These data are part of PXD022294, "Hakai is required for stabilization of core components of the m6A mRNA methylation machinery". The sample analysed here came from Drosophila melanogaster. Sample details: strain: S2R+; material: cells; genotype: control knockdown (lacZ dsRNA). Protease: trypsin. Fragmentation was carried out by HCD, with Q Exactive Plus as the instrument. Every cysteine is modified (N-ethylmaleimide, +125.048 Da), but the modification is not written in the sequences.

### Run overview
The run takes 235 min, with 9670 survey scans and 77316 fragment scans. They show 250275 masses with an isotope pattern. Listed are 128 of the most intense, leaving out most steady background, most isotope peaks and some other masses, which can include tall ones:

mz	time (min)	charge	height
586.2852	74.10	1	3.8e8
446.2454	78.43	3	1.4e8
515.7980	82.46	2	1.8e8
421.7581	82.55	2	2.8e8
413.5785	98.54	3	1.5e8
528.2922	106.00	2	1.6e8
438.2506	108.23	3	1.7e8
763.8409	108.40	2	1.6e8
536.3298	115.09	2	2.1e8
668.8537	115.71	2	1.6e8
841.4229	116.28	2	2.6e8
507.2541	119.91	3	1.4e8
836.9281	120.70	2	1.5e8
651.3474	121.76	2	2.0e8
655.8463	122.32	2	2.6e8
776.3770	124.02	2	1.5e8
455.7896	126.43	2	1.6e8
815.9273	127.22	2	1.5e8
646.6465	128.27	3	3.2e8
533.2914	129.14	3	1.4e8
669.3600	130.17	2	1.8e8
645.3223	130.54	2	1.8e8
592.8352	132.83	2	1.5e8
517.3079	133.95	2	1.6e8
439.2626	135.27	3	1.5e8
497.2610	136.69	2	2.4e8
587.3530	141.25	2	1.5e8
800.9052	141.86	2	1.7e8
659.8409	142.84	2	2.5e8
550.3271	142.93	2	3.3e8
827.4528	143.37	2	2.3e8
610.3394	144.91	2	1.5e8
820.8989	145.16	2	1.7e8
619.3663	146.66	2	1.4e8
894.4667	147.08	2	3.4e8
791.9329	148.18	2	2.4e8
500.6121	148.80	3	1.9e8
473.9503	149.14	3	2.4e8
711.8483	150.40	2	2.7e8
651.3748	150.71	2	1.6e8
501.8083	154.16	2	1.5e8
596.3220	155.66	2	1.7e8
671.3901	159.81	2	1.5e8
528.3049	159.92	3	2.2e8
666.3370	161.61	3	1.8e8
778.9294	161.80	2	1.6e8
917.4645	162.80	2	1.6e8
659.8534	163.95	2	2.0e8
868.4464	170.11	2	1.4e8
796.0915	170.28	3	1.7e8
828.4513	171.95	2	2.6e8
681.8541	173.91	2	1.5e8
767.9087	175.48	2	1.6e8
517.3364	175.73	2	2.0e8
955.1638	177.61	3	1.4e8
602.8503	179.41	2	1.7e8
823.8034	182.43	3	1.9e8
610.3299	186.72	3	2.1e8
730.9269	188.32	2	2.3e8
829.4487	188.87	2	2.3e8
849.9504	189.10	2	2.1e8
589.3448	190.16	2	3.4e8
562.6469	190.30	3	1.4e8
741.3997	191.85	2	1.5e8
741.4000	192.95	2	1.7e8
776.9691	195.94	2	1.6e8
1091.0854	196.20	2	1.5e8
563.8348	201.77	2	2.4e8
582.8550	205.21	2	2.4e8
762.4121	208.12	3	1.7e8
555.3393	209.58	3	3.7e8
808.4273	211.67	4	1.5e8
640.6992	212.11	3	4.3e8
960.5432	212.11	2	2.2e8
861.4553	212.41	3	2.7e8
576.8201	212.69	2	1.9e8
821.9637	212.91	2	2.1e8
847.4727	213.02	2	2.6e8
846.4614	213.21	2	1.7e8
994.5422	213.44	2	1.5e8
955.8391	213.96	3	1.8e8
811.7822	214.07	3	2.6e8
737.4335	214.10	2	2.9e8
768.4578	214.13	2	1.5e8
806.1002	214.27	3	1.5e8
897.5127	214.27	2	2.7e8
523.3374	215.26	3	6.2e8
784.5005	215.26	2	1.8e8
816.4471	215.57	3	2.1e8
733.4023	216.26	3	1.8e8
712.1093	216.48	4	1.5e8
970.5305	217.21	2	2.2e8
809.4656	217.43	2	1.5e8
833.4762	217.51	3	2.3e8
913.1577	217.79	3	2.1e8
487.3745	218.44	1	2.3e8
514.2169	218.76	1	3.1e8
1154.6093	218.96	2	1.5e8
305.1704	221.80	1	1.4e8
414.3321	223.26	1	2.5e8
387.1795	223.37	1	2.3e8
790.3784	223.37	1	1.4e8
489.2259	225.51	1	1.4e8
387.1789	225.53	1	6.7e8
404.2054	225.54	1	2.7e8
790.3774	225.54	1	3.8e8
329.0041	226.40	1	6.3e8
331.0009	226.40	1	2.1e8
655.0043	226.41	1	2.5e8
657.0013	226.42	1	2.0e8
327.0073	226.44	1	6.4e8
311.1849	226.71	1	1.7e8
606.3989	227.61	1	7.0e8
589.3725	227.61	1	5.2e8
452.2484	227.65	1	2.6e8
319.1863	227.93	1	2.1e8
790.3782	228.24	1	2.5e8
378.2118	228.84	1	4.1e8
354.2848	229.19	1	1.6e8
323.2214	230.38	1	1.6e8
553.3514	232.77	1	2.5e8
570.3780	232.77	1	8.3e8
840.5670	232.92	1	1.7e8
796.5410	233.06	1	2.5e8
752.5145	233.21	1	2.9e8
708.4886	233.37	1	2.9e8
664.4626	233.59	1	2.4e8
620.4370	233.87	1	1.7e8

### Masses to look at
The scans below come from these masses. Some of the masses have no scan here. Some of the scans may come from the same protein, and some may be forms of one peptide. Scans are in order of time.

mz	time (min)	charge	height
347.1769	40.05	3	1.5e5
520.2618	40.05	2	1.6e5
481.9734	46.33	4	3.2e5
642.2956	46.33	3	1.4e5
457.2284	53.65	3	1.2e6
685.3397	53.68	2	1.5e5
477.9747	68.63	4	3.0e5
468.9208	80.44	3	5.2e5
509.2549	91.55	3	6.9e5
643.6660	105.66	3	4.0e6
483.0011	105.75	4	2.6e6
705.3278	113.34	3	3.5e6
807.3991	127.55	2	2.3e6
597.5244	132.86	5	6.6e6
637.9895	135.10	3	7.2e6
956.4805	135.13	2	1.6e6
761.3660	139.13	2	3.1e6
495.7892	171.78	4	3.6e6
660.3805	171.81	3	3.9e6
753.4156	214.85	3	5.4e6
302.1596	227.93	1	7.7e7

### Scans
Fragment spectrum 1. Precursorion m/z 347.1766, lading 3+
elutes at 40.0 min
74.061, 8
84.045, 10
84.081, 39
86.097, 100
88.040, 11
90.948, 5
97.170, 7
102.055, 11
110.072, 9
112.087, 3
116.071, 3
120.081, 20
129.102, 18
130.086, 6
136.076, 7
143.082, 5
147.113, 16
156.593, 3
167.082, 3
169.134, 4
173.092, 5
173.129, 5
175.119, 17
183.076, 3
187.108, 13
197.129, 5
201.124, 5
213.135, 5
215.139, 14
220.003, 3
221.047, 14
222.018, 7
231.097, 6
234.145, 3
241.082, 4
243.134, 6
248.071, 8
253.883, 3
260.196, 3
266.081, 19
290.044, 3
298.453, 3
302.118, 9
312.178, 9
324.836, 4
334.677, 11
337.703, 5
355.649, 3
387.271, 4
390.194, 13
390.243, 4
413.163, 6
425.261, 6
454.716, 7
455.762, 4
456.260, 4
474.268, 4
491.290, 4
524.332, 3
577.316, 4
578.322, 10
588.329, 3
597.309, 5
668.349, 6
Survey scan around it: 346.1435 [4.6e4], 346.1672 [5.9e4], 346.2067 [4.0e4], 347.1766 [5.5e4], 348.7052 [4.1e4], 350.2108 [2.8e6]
Sequence: LEEAGDLHR
Match confidence: 99%
From: Spectrin beta chain (beta-Spec, Q00963)
Interpreted peaks: immonium L/I = 86.10, y1 = 175.12, a2 = 215.14, y7-H2O^2 = 390.19, immonium D = 88.04, y6^2 = 334.68, immonium E = 102.06, immonium E-H2O = 84.05, y2 = 312.18, immonium H = 110.07, y8-H2O^2 = 454.72, b2 = 243.13, y3 = 425.26, y6 = 668.35, y5 = 597.31, y3^2 = 213.14, immonium R-NH3 = 112.09, y2^2 = 156.59

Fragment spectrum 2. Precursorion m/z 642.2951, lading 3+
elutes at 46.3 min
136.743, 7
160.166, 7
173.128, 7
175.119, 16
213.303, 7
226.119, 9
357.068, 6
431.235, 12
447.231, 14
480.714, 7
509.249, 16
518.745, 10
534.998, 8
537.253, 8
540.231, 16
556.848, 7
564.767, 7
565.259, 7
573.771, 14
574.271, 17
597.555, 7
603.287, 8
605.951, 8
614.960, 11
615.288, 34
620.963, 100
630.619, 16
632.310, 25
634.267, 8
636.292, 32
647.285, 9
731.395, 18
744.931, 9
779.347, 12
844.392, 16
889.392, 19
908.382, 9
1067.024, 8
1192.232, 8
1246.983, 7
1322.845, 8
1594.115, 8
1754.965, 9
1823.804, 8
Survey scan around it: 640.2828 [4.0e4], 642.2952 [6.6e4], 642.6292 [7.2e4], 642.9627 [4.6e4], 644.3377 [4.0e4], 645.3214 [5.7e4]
Sequence: HRFEGFDKEM[+15.9949]NANASR
Match confidence: 90%
From: Spectrin beta chain (beta-Spec, Q00963)
Interpreted peaks: precursor-CH4SO^3 = 620.96, y6-NH3 = 615.29, precursor-H2O^3 = 636.29, y6 = 632.31, b7 = 889.39, b9^2 iso1 = 574.27, y1 = 175.12, y8-CH4SO = 844.39, b8^2 = 509.25, b9^2 = 573.77, y4 = 447.23, y7 = 779.35, y9^2 = 518.75, y8 = 908.38, b10^2 = 647.29, b9-H2O^2 = 564.77, b9-NH3^2 = 565.26

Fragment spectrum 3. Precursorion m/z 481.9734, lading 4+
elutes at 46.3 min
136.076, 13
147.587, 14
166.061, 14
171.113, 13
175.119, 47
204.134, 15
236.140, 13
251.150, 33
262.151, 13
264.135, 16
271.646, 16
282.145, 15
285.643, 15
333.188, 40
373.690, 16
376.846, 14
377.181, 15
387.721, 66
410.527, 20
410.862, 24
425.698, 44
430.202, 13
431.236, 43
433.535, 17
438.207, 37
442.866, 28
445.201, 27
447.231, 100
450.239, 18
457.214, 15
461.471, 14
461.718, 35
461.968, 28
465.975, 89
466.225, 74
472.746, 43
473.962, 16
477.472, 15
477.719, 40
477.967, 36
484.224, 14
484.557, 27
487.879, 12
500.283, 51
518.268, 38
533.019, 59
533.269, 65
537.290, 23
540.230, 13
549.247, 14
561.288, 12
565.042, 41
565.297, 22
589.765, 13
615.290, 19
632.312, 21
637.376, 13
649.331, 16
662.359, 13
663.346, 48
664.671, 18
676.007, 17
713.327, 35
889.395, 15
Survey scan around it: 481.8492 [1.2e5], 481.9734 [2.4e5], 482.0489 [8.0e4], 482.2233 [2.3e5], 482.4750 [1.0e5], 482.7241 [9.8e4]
The same neutral mass as scan 2, in a different charge state and at about the same time. Shared peaks include scan 2's b7, y1, y4 and y6.
Sequence: HRFEGFDKEM[+15.9949]NANASR
Match confidence: 99%
From: Spectrin beta chain (beta-Spec, Q00963)
Interpreted peaks: y4 = 447.23, precursor-CH4SO^4 = 465.98, precursor-CH4SO^4 iso1 = 466.23, y1 = 175.12, y3 = 333.19, precursor-NH3^4 = 477.72, y5 = 518.27, precursor-NH3^4 iso1 = 477.97, b7^2 = 445.20, y6 = 632.31, y6-NH3 = 615.29, y11^3 = 433.54, b4^2 = 285.64, precursor-H2O^4 = 477.47, b7 = 889.40, b2^2 = 147.59, y2 = 262.15, y4-NH3 = 430.20

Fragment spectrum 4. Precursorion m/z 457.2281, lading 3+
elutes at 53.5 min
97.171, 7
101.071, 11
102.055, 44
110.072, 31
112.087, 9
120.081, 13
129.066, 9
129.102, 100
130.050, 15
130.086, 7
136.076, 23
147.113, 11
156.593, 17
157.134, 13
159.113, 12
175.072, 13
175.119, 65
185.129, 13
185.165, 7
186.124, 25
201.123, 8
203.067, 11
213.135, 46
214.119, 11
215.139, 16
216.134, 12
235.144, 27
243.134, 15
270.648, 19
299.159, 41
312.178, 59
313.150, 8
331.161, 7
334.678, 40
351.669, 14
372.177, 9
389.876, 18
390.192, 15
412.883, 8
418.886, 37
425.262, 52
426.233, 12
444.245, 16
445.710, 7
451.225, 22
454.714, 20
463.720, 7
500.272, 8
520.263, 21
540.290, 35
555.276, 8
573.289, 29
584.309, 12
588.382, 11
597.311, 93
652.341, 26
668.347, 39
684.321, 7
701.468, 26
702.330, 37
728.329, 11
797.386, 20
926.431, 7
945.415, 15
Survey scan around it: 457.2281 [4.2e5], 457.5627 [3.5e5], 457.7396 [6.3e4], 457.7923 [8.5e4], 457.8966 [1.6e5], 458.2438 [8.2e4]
Relative to scan 1, the neutral mass is about 330.15 Da heavier. Recurring here: scan 1's y1, y2, y2^2, y3, y3^2, y5, y6 and y6^2. Shifted by that mass: that scan's b2 to 573.29 (b5 here).
Sequence: DSKLEEAGDLHR
Match confidence: 99%
From: Spectrin beta chain (beta-Spec, Q00963)
Interpreted peaks: y5 = 597.31, y1 = 175.12, y2 = 312.18, y3 = 425.26, y3^2 = 213.14, immonium E = 102.06, y5^2 = 299.16, y6^2 = 334.68, y6 = 668.35, b6 = 702.33, y11^3 = 418.89, y4 = 540.29, immonium H = 110.07, b5 = 573.29, precursor-H2O^3 = 451.23, y9^2 = 520.26, y7 = 797.39, y8-H2O^2 = 454.71, y4^2 = 270.65, y10^3 = 389.88, y2^2 = 156.59, b4 = 444.25, internal LE-CO = 215.14, internal LE = 243.13, b9 = 945.42, y7-H2O^2 = 390.19, b6^2 = 351.67, a2 = 175.07, internal SK = 216.13, y10^2 = 584.31, b4-H2O = 426.23, b2 = 203.07, internal AG-CO = 101.07, internal AG = 129.07, internal LEE = 372.18, immonium R-NH3 = 112.09, b5-H2O = 555.28, b3-H2O = 313.15, internal KLEE = 500.27, b3 = 331.16, y8 = 926.43, y8^2 = 463.72, b6-H2O = 684.32

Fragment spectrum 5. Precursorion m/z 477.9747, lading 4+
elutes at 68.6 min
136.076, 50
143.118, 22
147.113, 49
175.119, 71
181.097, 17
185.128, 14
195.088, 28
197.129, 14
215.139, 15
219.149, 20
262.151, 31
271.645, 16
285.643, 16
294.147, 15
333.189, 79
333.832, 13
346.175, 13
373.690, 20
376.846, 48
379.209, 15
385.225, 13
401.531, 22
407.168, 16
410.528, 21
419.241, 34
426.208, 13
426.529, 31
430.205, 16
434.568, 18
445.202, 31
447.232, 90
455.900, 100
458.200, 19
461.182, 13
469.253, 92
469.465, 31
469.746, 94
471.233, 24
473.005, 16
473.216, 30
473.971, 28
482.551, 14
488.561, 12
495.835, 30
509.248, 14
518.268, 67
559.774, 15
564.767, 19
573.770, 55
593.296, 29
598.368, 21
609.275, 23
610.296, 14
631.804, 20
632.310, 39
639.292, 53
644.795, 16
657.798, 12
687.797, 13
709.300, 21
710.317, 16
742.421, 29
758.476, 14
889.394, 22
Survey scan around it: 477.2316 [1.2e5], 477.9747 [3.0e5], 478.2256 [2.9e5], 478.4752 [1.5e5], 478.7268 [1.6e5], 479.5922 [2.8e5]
Relative to scan 2, this peptide measures about 15.99 Da lighter. The peaks in common include that scan's b7, b8^2, b9^2, y1, y4 and y6. Shifted by that mass, divided by the ion's charge: scan 2's b10^2 to 639.29.
Sequence: HRFEGFDKEMNANASR
Match confidence: 99%
From: Spectrin beta chain (beta-Spec, Q00963)
Interpreted peaks: y4 = 447.23, y3 = 333.19, y1 = 175.12, y5 = 518.27, b9^2 = 573.77, b10^2 = 639.29, y6 = 632.31, b7^2 = 445.20, y2 = 262.15, b10^3 = 426.53, b7 = 889.39, b9-H2O^2 = 564.77, b4^2 = 285.64, y4-NH3 = 430.21, b8^2 = 509.25, b11-NH3^2 = 687.80

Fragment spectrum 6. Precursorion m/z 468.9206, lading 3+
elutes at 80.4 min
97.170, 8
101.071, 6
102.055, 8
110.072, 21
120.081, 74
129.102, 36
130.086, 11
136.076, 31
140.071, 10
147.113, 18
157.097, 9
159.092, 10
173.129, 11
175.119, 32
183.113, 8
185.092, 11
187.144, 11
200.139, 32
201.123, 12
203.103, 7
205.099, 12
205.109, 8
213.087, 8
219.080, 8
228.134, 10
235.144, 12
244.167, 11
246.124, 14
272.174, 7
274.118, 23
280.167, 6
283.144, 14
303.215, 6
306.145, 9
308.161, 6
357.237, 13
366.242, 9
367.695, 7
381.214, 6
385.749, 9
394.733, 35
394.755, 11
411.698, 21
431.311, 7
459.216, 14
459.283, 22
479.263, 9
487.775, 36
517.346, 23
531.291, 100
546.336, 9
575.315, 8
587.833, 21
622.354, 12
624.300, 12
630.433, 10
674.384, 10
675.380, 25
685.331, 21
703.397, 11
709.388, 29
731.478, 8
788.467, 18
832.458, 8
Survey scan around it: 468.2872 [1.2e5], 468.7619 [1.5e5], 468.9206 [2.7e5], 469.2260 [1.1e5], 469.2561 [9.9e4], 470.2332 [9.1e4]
Sequence: ETISWIEDKKR
Match confidence: 99%
From: Spectrin beta chain (beta-Spec, Q00963)
Interpreted peaks: y8^2 = 531.29, y7^2 = 487.78, y6^2 = 394.73, y1 = 175.12, y5 = 675.38, y9^2 = 587.83, y6 = 788.47, immonium W = 159.09, y7-NH3^2 = 479.26, y4 = 546.34, b2-H2O = 213.09, a1 = 102.06, a2 = 203.10, y3 = 431.31, y2 = 303.22

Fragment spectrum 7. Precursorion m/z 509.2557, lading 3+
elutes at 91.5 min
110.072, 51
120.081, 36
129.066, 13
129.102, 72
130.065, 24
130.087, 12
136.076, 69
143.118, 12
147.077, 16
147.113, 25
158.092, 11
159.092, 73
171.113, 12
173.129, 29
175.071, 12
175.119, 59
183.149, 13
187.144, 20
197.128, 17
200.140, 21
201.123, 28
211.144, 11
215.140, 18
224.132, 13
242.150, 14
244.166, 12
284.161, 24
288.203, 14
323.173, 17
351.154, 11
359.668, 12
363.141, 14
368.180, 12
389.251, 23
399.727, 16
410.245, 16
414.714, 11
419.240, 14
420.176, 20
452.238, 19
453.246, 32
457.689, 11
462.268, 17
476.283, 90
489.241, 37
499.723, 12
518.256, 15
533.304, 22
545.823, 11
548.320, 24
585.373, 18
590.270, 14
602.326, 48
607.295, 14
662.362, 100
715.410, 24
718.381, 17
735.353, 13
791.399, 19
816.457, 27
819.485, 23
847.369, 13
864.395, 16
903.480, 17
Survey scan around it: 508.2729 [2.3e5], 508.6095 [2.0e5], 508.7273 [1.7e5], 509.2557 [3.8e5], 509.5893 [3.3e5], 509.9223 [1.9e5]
Sequence: QNHLNQEWSTLR
Match confidence: 99%
From: Spectrin beta chain (beta-Spec, Q00963)
Interpreted peaks: y5 = 662.36, y4 = 476.28, immonium W = 159.09, y1 = 175.12, immonium H = 110.07, y3 = 389.25, y6 = 791.40, y5-NH3^2 = 323.17, b7 = 864.40, y2 = 288.20, b5 = 607.30, b5-NH3 = 590.27, b3-NH3 = 363.14, b6 = 735.35, b7-NH3 = 847.37, b6^2 = 368.18, b6-NH3^2 = 359.67, y1-NH3 = 158.09
Likely co-fragmented peptide: LSTLLENAR [z=2] - b2 = 201.12, y4 = 489.24, y5 = 602.33, y6 = 715.41, y7 = 816.46

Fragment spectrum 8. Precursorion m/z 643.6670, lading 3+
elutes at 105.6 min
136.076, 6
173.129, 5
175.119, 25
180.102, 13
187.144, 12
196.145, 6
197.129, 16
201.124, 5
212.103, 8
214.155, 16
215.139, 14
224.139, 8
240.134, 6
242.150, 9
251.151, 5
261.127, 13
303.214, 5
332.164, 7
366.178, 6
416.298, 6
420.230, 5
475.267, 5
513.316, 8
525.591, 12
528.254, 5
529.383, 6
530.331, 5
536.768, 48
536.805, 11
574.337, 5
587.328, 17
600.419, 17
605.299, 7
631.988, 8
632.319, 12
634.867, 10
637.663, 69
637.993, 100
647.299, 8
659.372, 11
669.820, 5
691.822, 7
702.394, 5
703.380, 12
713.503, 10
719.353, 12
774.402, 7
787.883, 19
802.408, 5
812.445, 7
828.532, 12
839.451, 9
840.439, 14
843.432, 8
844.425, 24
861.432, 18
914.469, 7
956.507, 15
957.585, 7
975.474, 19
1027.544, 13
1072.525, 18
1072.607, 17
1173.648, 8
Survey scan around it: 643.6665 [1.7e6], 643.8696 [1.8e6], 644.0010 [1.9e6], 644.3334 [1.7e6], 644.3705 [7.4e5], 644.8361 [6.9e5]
Sequence: QLLHVEHPNSDEILER
Match confidence: 99%
From: Spectrin beta chain (beta-Spec, Q00963)
Interpreted peaks: precursor-NH3^3 = 637.99, precursor-H2O^3 = 637.66, y9^2 = 536.77, y1 = 175.12, y14^2 = 844.43, y13^2 = 787.88, y8 = 975.47, y7 = 861.43, y9 = 1072.53, a2 = 214.16, b7-NH3 = 840.44, b6-NH3 = 703.38, y12^2 = 719.35, y13^3 = 525.59, y5 = 659.37, b2 = 242.15, b7-H2O = 839.45, internal PN = 212.10, b2-H2O = 224.14, b12-NH3^2 = 691.82, y6 = 774.40, y10^2 = 605.30, internal HVE = 366.18, y4 = 530.33, y9-NH3^2 = 528.25, b5-NH3 = 574.34, b4-NH3 = 475.27, y11^2 = 669.82, b6-H2O = 702.39, internal LH = 251.15, b7-H2O^2 = 420.23

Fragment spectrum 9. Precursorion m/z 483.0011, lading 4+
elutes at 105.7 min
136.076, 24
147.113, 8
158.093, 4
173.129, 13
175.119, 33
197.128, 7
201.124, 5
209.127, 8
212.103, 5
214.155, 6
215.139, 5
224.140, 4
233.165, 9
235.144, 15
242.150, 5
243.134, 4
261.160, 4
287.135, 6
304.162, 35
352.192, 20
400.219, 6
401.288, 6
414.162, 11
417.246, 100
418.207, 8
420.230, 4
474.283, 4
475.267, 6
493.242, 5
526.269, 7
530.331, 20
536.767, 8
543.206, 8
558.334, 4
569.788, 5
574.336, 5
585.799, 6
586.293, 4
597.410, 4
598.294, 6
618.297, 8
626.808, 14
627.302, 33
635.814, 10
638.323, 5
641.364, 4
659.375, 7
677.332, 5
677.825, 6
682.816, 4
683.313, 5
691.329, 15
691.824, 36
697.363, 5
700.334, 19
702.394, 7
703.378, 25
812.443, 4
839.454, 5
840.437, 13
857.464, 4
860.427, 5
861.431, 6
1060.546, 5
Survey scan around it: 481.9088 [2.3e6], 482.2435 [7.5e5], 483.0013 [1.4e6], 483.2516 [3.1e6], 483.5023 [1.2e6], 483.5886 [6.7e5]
The same neutral mass as scan 8, in a different charge state and at about the same time. Shared peaks include scan 8's b2, y1, y4, y5, y7 and y9^2.
Sequence: QLLHVEHPNSDEILER
Match confidence: 99%
From: Spectrin beta chain (beta-Spec, Q00963)
Interpreted peaks: y3 = 417.25, b12-NH3^2 = 691.82, y2 = 304.16, b11-NH3^2 = 627.30, y1 = 175.12, b6-NH3 = 703.38, y4 = 530.33, b6-NH3^2 = 352.19, b12^2 = 700.33, b12-H2O^2 = 691.33, b11-H2O^2 = 626.81, b7-NH3 = 840.44, internal PNSD = 414.16, b11^2 = 635.81, y9^2 = 536.77, y3^2 = 209.13, internal PNSDE = 543.21, y5 = 659.38, b6-H2O = 702.39, b9-NH3^2 = 526.27, b4-NH3 = 475.27, y7 = 861.43, a2 = 214.16, y3-NH3 = 400.22, y2-NH3 = 287.14, internal PN = 212.10, b5-NH3 = 574.34, b7-H2O = 839.45, b10-NH3^2 = 569.79, b2 = 242.15, internal EI-CO = 215.14, b4-H2O = 474.28, internal EI = 243.13, b2-H2O = 224.14, y1-NH3 = 158.09, b7 = 857.46, b7-H2O^2 = 420.23, y5-H2O = 641.36
Likely co-fragmented peptide: LFQSLYVGEHQK [z=3] - y1 = 147.11, b2 = 261.16, y5 = 598.29, y6 = 697.36, y7 = 860.43, y9 = 1060.55

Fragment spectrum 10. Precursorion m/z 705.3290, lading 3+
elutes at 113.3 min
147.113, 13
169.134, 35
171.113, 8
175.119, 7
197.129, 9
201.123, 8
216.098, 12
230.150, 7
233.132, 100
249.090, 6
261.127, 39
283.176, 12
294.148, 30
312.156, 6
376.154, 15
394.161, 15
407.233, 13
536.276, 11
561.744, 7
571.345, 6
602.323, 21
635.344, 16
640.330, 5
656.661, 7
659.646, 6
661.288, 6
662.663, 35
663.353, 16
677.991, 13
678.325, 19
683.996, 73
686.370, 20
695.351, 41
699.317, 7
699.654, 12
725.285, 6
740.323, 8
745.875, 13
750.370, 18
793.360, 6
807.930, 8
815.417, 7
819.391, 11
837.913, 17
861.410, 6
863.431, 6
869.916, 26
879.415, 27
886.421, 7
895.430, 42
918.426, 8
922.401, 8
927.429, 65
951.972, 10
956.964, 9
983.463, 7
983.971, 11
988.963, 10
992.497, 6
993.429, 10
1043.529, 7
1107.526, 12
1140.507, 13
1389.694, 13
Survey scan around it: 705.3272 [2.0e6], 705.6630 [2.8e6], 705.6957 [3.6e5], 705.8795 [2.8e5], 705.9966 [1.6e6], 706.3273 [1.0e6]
Sequence: MLDTM[+31.9898]TPGKDIEDVEIM[+15.9949]K
Match confidence: 55%
Alternative assignments: M[+31.9898]LDTMTPGKDIEDVEIM[+15.9949]K, 30%
Positional isomers that this scan does not fully resolve.
From: Spectrin beta chain (beta-Spec, Q00963)
Interpreted peaks (best match): precursor-CH4SO^3 = 684.00, y12^2 = 695.35, y2 = 294.15, y7 = 879.42, y6-CH4SO = 686.37, y6 = 750.37, y5 = 635.34, y12-CH4SO^2 = 663.35, y13^2 = 745.88, y3 = 407.23, y1 = 147.11, y12 = 1389.69, internal PGK = 283.18, precursor-NH3^3 = 699.65, y9 = 1107.53, y4 = 536.28, y17-NH3^2 iso1 = 983.97, b13^2 = 740.32, y9-CH4SO = 1043.53, b10^2 = 561.74, y17-NH3^2 = 983.46, y7-CH4SO = 815.42, y2-CH4SO = 230.15, y5-CH4SO = 571.35, b6 = 725.29, y7-H2O = 861.41, y8 = 992.50, internal PGKDIE = 640.33

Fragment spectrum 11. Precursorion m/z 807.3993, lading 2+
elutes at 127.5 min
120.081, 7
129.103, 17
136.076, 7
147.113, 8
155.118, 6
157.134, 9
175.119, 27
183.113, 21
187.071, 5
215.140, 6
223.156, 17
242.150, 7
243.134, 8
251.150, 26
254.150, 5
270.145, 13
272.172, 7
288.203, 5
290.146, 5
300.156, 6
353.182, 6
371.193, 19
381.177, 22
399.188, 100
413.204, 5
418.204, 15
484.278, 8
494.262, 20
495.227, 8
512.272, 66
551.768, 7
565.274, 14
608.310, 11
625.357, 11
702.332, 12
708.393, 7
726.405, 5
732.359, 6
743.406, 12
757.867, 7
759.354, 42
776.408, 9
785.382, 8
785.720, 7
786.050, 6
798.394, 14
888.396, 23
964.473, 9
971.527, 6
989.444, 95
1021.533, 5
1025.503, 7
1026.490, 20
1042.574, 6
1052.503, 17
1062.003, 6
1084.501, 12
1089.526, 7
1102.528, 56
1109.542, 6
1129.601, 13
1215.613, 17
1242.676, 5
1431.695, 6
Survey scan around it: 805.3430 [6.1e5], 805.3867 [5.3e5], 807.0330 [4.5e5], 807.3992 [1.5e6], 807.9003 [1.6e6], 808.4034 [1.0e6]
Sequence: [+26.0157]-VGSELITEGHFGADR
Match confidence: 65%
From: Spectrin beta chain (beta-Spec, Q00963), if the peptide is right
Interpreted peaks: b4 = 399.19, y9 = 989.44, b5 = 512.27, y10 = 1102.53, y7 = 759.35, y1 = 175.12, y8 = 888.40, b4-H2O = 381.18, b2 = 183.11, b5-H2O = 494.26, a4 = 371.19, y11 = 1215.61, y4 = 418.20, precursor-H2O^2 = 798.39, y5 = 565.27, b3 = 270.15, y6 = 702.33, b6 = 625.36, y11^2 = 608.31, internal EL = 243.13, a5 = 484.28, y9^2 = 495.23, a3 = 242.15, y10^2 = 551.77, b7-H2O = 708.39, immonium F = 120.08, internal IT = 215.14, a2 = 155.12, y13 = 1431.70, internal EG = 187.07, y2 = 290.15, b7 = 726.41

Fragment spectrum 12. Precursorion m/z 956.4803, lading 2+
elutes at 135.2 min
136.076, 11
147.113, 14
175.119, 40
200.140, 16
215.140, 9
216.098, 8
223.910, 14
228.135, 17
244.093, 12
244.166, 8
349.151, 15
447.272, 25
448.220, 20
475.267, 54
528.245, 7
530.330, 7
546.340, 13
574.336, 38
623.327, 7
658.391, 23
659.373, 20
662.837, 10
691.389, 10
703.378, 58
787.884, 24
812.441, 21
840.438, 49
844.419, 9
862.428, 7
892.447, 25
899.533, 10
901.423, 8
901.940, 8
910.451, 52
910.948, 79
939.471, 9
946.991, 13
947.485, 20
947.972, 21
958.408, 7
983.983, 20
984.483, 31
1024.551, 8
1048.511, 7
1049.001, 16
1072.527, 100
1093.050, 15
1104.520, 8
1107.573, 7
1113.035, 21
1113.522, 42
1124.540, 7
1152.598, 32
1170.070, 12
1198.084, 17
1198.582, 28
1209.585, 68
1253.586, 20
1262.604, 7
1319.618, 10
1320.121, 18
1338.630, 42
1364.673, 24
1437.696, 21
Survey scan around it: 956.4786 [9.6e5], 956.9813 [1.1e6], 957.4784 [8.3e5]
Compared with scan 9, this peptide measures about 17.03 Da lighter. Recurring here: that scan's y1, y4 and y5. Shifted by that mass: scan 9's b7 to 840.44.
Sequence: [-17.0265]-QLLHVEHPNSDEILER
Match confidence: 99%
From: Spectrin beta chain (beta-Spec, Q00963)
Interpreted peaks: y9 = 1072.53, y10 = 1209.59, b6 = 703.38, b4 = 475.27, b7 = 840.44, y11 = 1338.63, y1 = 175.12, b5 = 574.34, a4 = 447.27, y15-NH3^2 = 892.45, y13^2 = 787.88, precursor-NH3^2 = 947.97, y12 = 1437.70, a7 = 812.44, y5 = 659.37, b11 = 1253.59, precursor-H2O^2 = 947.49, a5 = 546.34, y14^2 = 844.42, y4 = 530.33

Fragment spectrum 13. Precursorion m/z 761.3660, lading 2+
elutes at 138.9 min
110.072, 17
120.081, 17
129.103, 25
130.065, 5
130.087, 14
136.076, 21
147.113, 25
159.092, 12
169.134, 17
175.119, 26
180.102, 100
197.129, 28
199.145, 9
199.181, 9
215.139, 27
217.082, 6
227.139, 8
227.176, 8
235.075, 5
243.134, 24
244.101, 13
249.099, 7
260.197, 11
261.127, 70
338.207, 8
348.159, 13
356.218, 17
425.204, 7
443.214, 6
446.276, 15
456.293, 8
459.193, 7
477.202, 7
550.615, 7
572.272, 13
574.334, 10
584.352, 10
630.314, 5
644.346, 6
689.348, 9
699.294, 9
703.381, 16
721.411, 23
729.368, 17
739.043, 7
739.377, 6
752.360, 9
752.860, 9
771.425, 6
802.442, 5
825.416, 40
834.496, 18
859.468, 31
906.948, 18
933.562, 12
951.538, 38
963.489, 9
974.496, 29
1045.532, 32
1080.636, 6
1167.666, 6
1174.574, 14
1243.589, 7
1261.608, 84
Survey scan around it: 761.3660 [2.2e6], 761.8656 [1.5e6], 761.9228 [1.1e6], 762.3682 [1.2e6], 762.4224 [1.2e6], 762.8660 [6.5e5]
Sequence: LM[+15.9949]SEADGVEQWIK
Match confidence: 99%
From: Spectrin beta chain (beta-Spec, Q00963)
Interpreted peaks: y11 = 1261.61, b2 = 261.13, y9 = 1045.53, y7 = 859.47, y8 = 974.50, b2-CH4SO = 197.13, y1 = 147.11, y1-H2O = 129.10, precursor-CH4SO^2 = 729.37, y5 = 703.38, y3 = 446.28, y1-NH3 = 130.09, y10 = 1174.57, b3 = 348.16, immonium W = 159.09, y2 = 260.20, y4 = 574.33, precursor-NH3^2 = 752.86, precursor-H2O^2 = 752.36, b4-H2O = 459.19, b4 = 477.20, y11-H2O = 1243.59, y6 = 802.44

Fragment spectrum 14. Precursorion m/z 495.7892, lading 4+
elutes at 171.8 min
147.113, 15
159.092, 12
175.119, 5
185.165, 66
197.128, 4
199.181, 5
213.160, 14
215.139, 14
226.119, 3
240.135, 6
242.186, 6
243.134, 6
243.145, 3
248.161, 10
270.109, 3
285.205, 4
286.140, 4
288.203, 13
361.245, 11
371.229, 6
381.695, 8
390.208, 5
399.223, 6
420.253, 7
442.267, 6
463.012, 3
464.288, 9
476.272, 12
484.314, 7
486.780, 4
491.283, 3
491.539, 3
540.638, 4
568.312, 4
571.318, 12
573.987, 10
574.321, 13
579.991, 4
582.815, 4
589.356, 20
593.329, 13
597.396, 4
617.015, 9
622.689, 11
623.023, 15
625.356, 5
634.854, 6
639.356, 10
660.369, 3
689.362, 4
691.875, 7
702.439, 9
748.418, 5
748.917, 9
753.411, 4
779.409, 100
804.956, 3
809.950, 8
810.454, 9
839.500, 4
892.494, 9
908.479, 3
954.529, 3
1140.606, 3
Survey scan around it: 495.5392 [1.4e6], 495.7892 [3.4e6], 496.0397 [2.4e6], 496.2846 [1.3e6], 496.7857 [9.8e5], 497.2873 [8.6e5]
Sequence: LKEILNKWDHLLDLTK at M+1
Match confidence: 99%
From: Spectrin beta chain (beta-Spec, Q00963)
Interpreted peaks: y5 = 589.36, y15^3 iso1 = 623.02, y1 = 147.11, y4 = 476.27, immonium W = 159.09, y3 = 361.25, y15^3 = 622.69, y2 = 248.16, b10^2 = 639.36, b13^2 iso1 = 810.45, y6 = 702.44, y12^2 iso1 = 748.92, b13^2 = 809.95, y11^2 = 691.88, b4 = 484.31, y7^2 = 420.25, b3 = 371.23, y10^2 = 634.85, b2 = 242.19, y12^2 = 748.42, y7 = 839.50, b5 = 597.40, y14^3 = 579.99, y9 = 1140.61, y13^2 = 804.96, y8 = 954.53, precursor-NH3^4 = 491.28

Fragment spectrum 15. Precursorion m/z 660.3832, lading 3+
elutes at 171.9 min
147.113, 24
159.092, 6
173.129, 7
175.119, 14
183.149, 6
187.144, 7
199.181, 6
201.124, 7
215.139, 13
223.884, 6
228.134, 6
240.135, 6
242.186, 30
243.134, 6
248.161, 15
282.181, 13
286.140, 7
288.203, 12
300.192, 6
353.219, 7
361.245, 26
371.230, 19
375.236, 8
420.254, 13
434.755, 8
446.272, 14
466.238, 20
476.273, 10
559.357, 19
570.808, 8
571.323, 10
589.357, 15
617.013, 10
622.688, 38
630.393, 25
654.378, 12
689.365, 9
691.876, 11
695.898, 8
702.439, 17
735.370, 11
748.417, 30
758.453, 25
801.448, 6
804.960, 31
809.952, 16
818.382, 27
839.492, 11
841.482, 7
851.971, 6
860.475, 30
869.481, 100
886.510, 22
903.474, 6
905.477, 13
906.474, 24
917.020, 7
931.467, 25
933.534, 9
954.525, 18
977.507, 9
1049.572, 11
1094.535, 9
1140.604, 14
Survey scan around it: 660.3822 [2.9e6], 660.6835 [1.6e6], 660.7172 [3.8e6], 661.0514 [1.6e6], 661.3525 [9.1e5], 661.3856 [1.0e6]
Sequence: LKEILNKWDHLLDLTK
Match confidence: 99%
From: Spectrin beta chain (beta-Spec, Q00963)
Interpreted peaks: y14^2 = 869.48, y15^3 = 622.69, y13^2 = 804.96, b2 = 242.19, y12^2 = 748.42, y14-H2O^2 = 860.48, y3 = 361.25, y1 = 147.11, b3 = 371.23, y8 = 954.53, y6 = 702.44, b13^2 = 809.95, y2 = 248.16, y5 = 589.36, y9 = 1140.60, internal LT = 215.14, y7^2 = 420.25, precursor-H2O^3 = 654.38, y7 = 839.49, y11^2 = 691.88, y4 = 476.27, y15^2 = 933.53, b11^2 = 695.90, y9^2 = 570.81, internal LT-CO = 187.14, b3-H2O = 353.22, b15^2 = 917.02, internal EI = 243.13, internal LN = 228.13, immonium W = 159.09

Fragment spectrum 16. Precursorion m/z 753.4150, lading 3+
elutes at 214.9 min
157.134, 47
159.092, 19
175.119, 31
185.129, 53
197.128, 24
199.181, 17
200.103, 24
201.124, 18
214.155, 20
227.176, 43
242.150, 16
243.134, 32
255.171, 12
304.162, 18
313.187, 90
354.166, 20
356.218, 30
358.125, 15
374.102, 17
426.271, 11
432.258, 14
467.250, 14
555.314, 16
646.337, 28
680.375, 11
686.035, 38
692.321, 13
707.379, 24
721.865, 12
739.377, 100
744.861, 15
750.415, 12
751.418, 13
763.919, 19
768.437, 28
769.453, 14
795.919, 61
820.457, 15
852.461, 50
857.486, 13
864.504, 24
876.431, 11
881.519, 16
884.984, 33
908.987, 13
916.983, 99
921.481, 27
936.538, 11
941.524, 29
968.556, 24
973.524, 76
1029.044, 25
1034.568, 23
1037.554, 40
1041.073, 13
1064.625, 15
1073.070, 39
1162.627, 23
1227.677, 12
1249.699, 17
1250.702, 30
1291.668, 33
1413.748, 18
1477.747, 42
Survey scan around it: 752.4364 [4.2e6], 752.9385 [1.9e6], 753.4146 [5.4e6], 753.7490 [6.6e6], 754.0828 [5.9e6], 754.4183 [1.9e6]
Sequence: IAQIELIWEQLTQM[+15.9949]LKER
Match confidence: 99%
From: Spectrin beta chain (beta-Spec, Q00963)
Interpreted peaks: y11^2 = 739.38, y14^2 = 916.98, b3 = 313.19, y15^2 = 973.52, y12^2 = 795.92, b2 = 185.13, y13^2 = 852.46, a2 = 157.13, internal LI = 227.18, y11 = 1477.75, y16^2 = 1037.55, y17^2 = 1073.07, y14-CH4SO^2 = 884.98, y10 = 1291.67, internal IE = 243.13, y1 = 175.12, internal IEL = 356.22, y15-CH4SO^2 = 941.52, y10^2 = 646.34, y7 = 921.48, y16-NH3^2 = 1029.04, y11-CH4SO^2 = 707.38, internal AQ = 200.10, y9 = 1162.63, y8 = 1034.57, internal QI-CO = 214.16, immonium W = 159.09, y12-CH4SO^2 = 763.92, y11-CH4SO = 1413.75, y2 = 304.16, internal LI-CO = 199.18, b5 = 555.31, internal QI = 242.15, y13-CH4SO^2 = 820.46, y3 = 432.26, y17-CH4SO^2 = 1041.07, y7-CH4SO = 857.49, y10-CH4SO = 1227.68, b4 = 426.27

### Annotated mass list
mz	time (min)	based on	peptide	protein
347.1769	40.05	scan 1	LEEAGDLHR	beta-Spec
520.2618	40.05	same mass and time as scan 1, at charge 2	LEEAGDLHR	beta-Spec
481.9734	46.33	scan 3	HRFEGFDKEM[+15.9949]NANASR	beta-Spec
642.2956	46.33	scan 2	HRFEGFDKEM[+15.9949]NANASR	beta-Spec
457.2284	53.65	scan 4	DSKLEEAGDLHR	beta-Spec
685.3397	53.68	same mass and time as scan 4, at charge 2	DSKLEEAGDLHR	beta-Spec
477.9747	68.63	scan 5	HRFEGFDKEMNANASR	beta-Spec
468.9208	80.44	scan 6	ETISWIEDKKR	beta-Spec
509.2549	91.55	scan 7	QNHLNQEWSTLR	beta-Spec
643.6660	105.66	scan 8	QLLHVEHPNSDEILER	beta-Spec
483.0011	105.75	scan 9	QLLHVEHPNSDEILER	beta-Spec
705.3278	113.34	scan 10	MLDTM[+31.9898]TPGKDIEDVEIM[+15.9949]K (site uncertain)	beta-Spec
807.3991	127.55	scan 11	[+26.0157]-VGSELITEGHFGADR (uncertain)	beta-Spec, if the peptide is right
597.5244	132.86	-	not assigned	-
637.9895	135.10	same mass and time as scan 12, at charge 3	[-17.0265]-QLLHVEHPNSDEILER	beta-Spec
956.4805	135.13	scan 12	[-17.0265]-QLLHVEHPNSDEILER	beta-Spec
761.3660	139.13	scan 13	LM[+15.9949]SEADGVEQWIK	beta-Spec
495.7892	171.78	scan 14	LKEILNKWDHLLDLTK at M+1	beta-Spec
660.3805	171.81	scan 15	LKEILNKWDHLLDLTK	beta-Spec
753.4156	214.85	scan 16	IAQIELIWEQLTQM[+15.9949]LKER	beta-Spec
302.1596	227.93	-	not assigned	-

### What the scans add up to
- Scans 1, 2, 3, 4, 5, 6, 7, 8, 9, 10, 12, 13, 14, 15 and 16: 10 peptides of Spectrin beta chain (beta-Spec, Q00963). These scans cover residues 716-731, 851-863, 868-901, 911-938, 963-973 and 1034-1063 of its 2291 residues. Scan 11 may belong here too.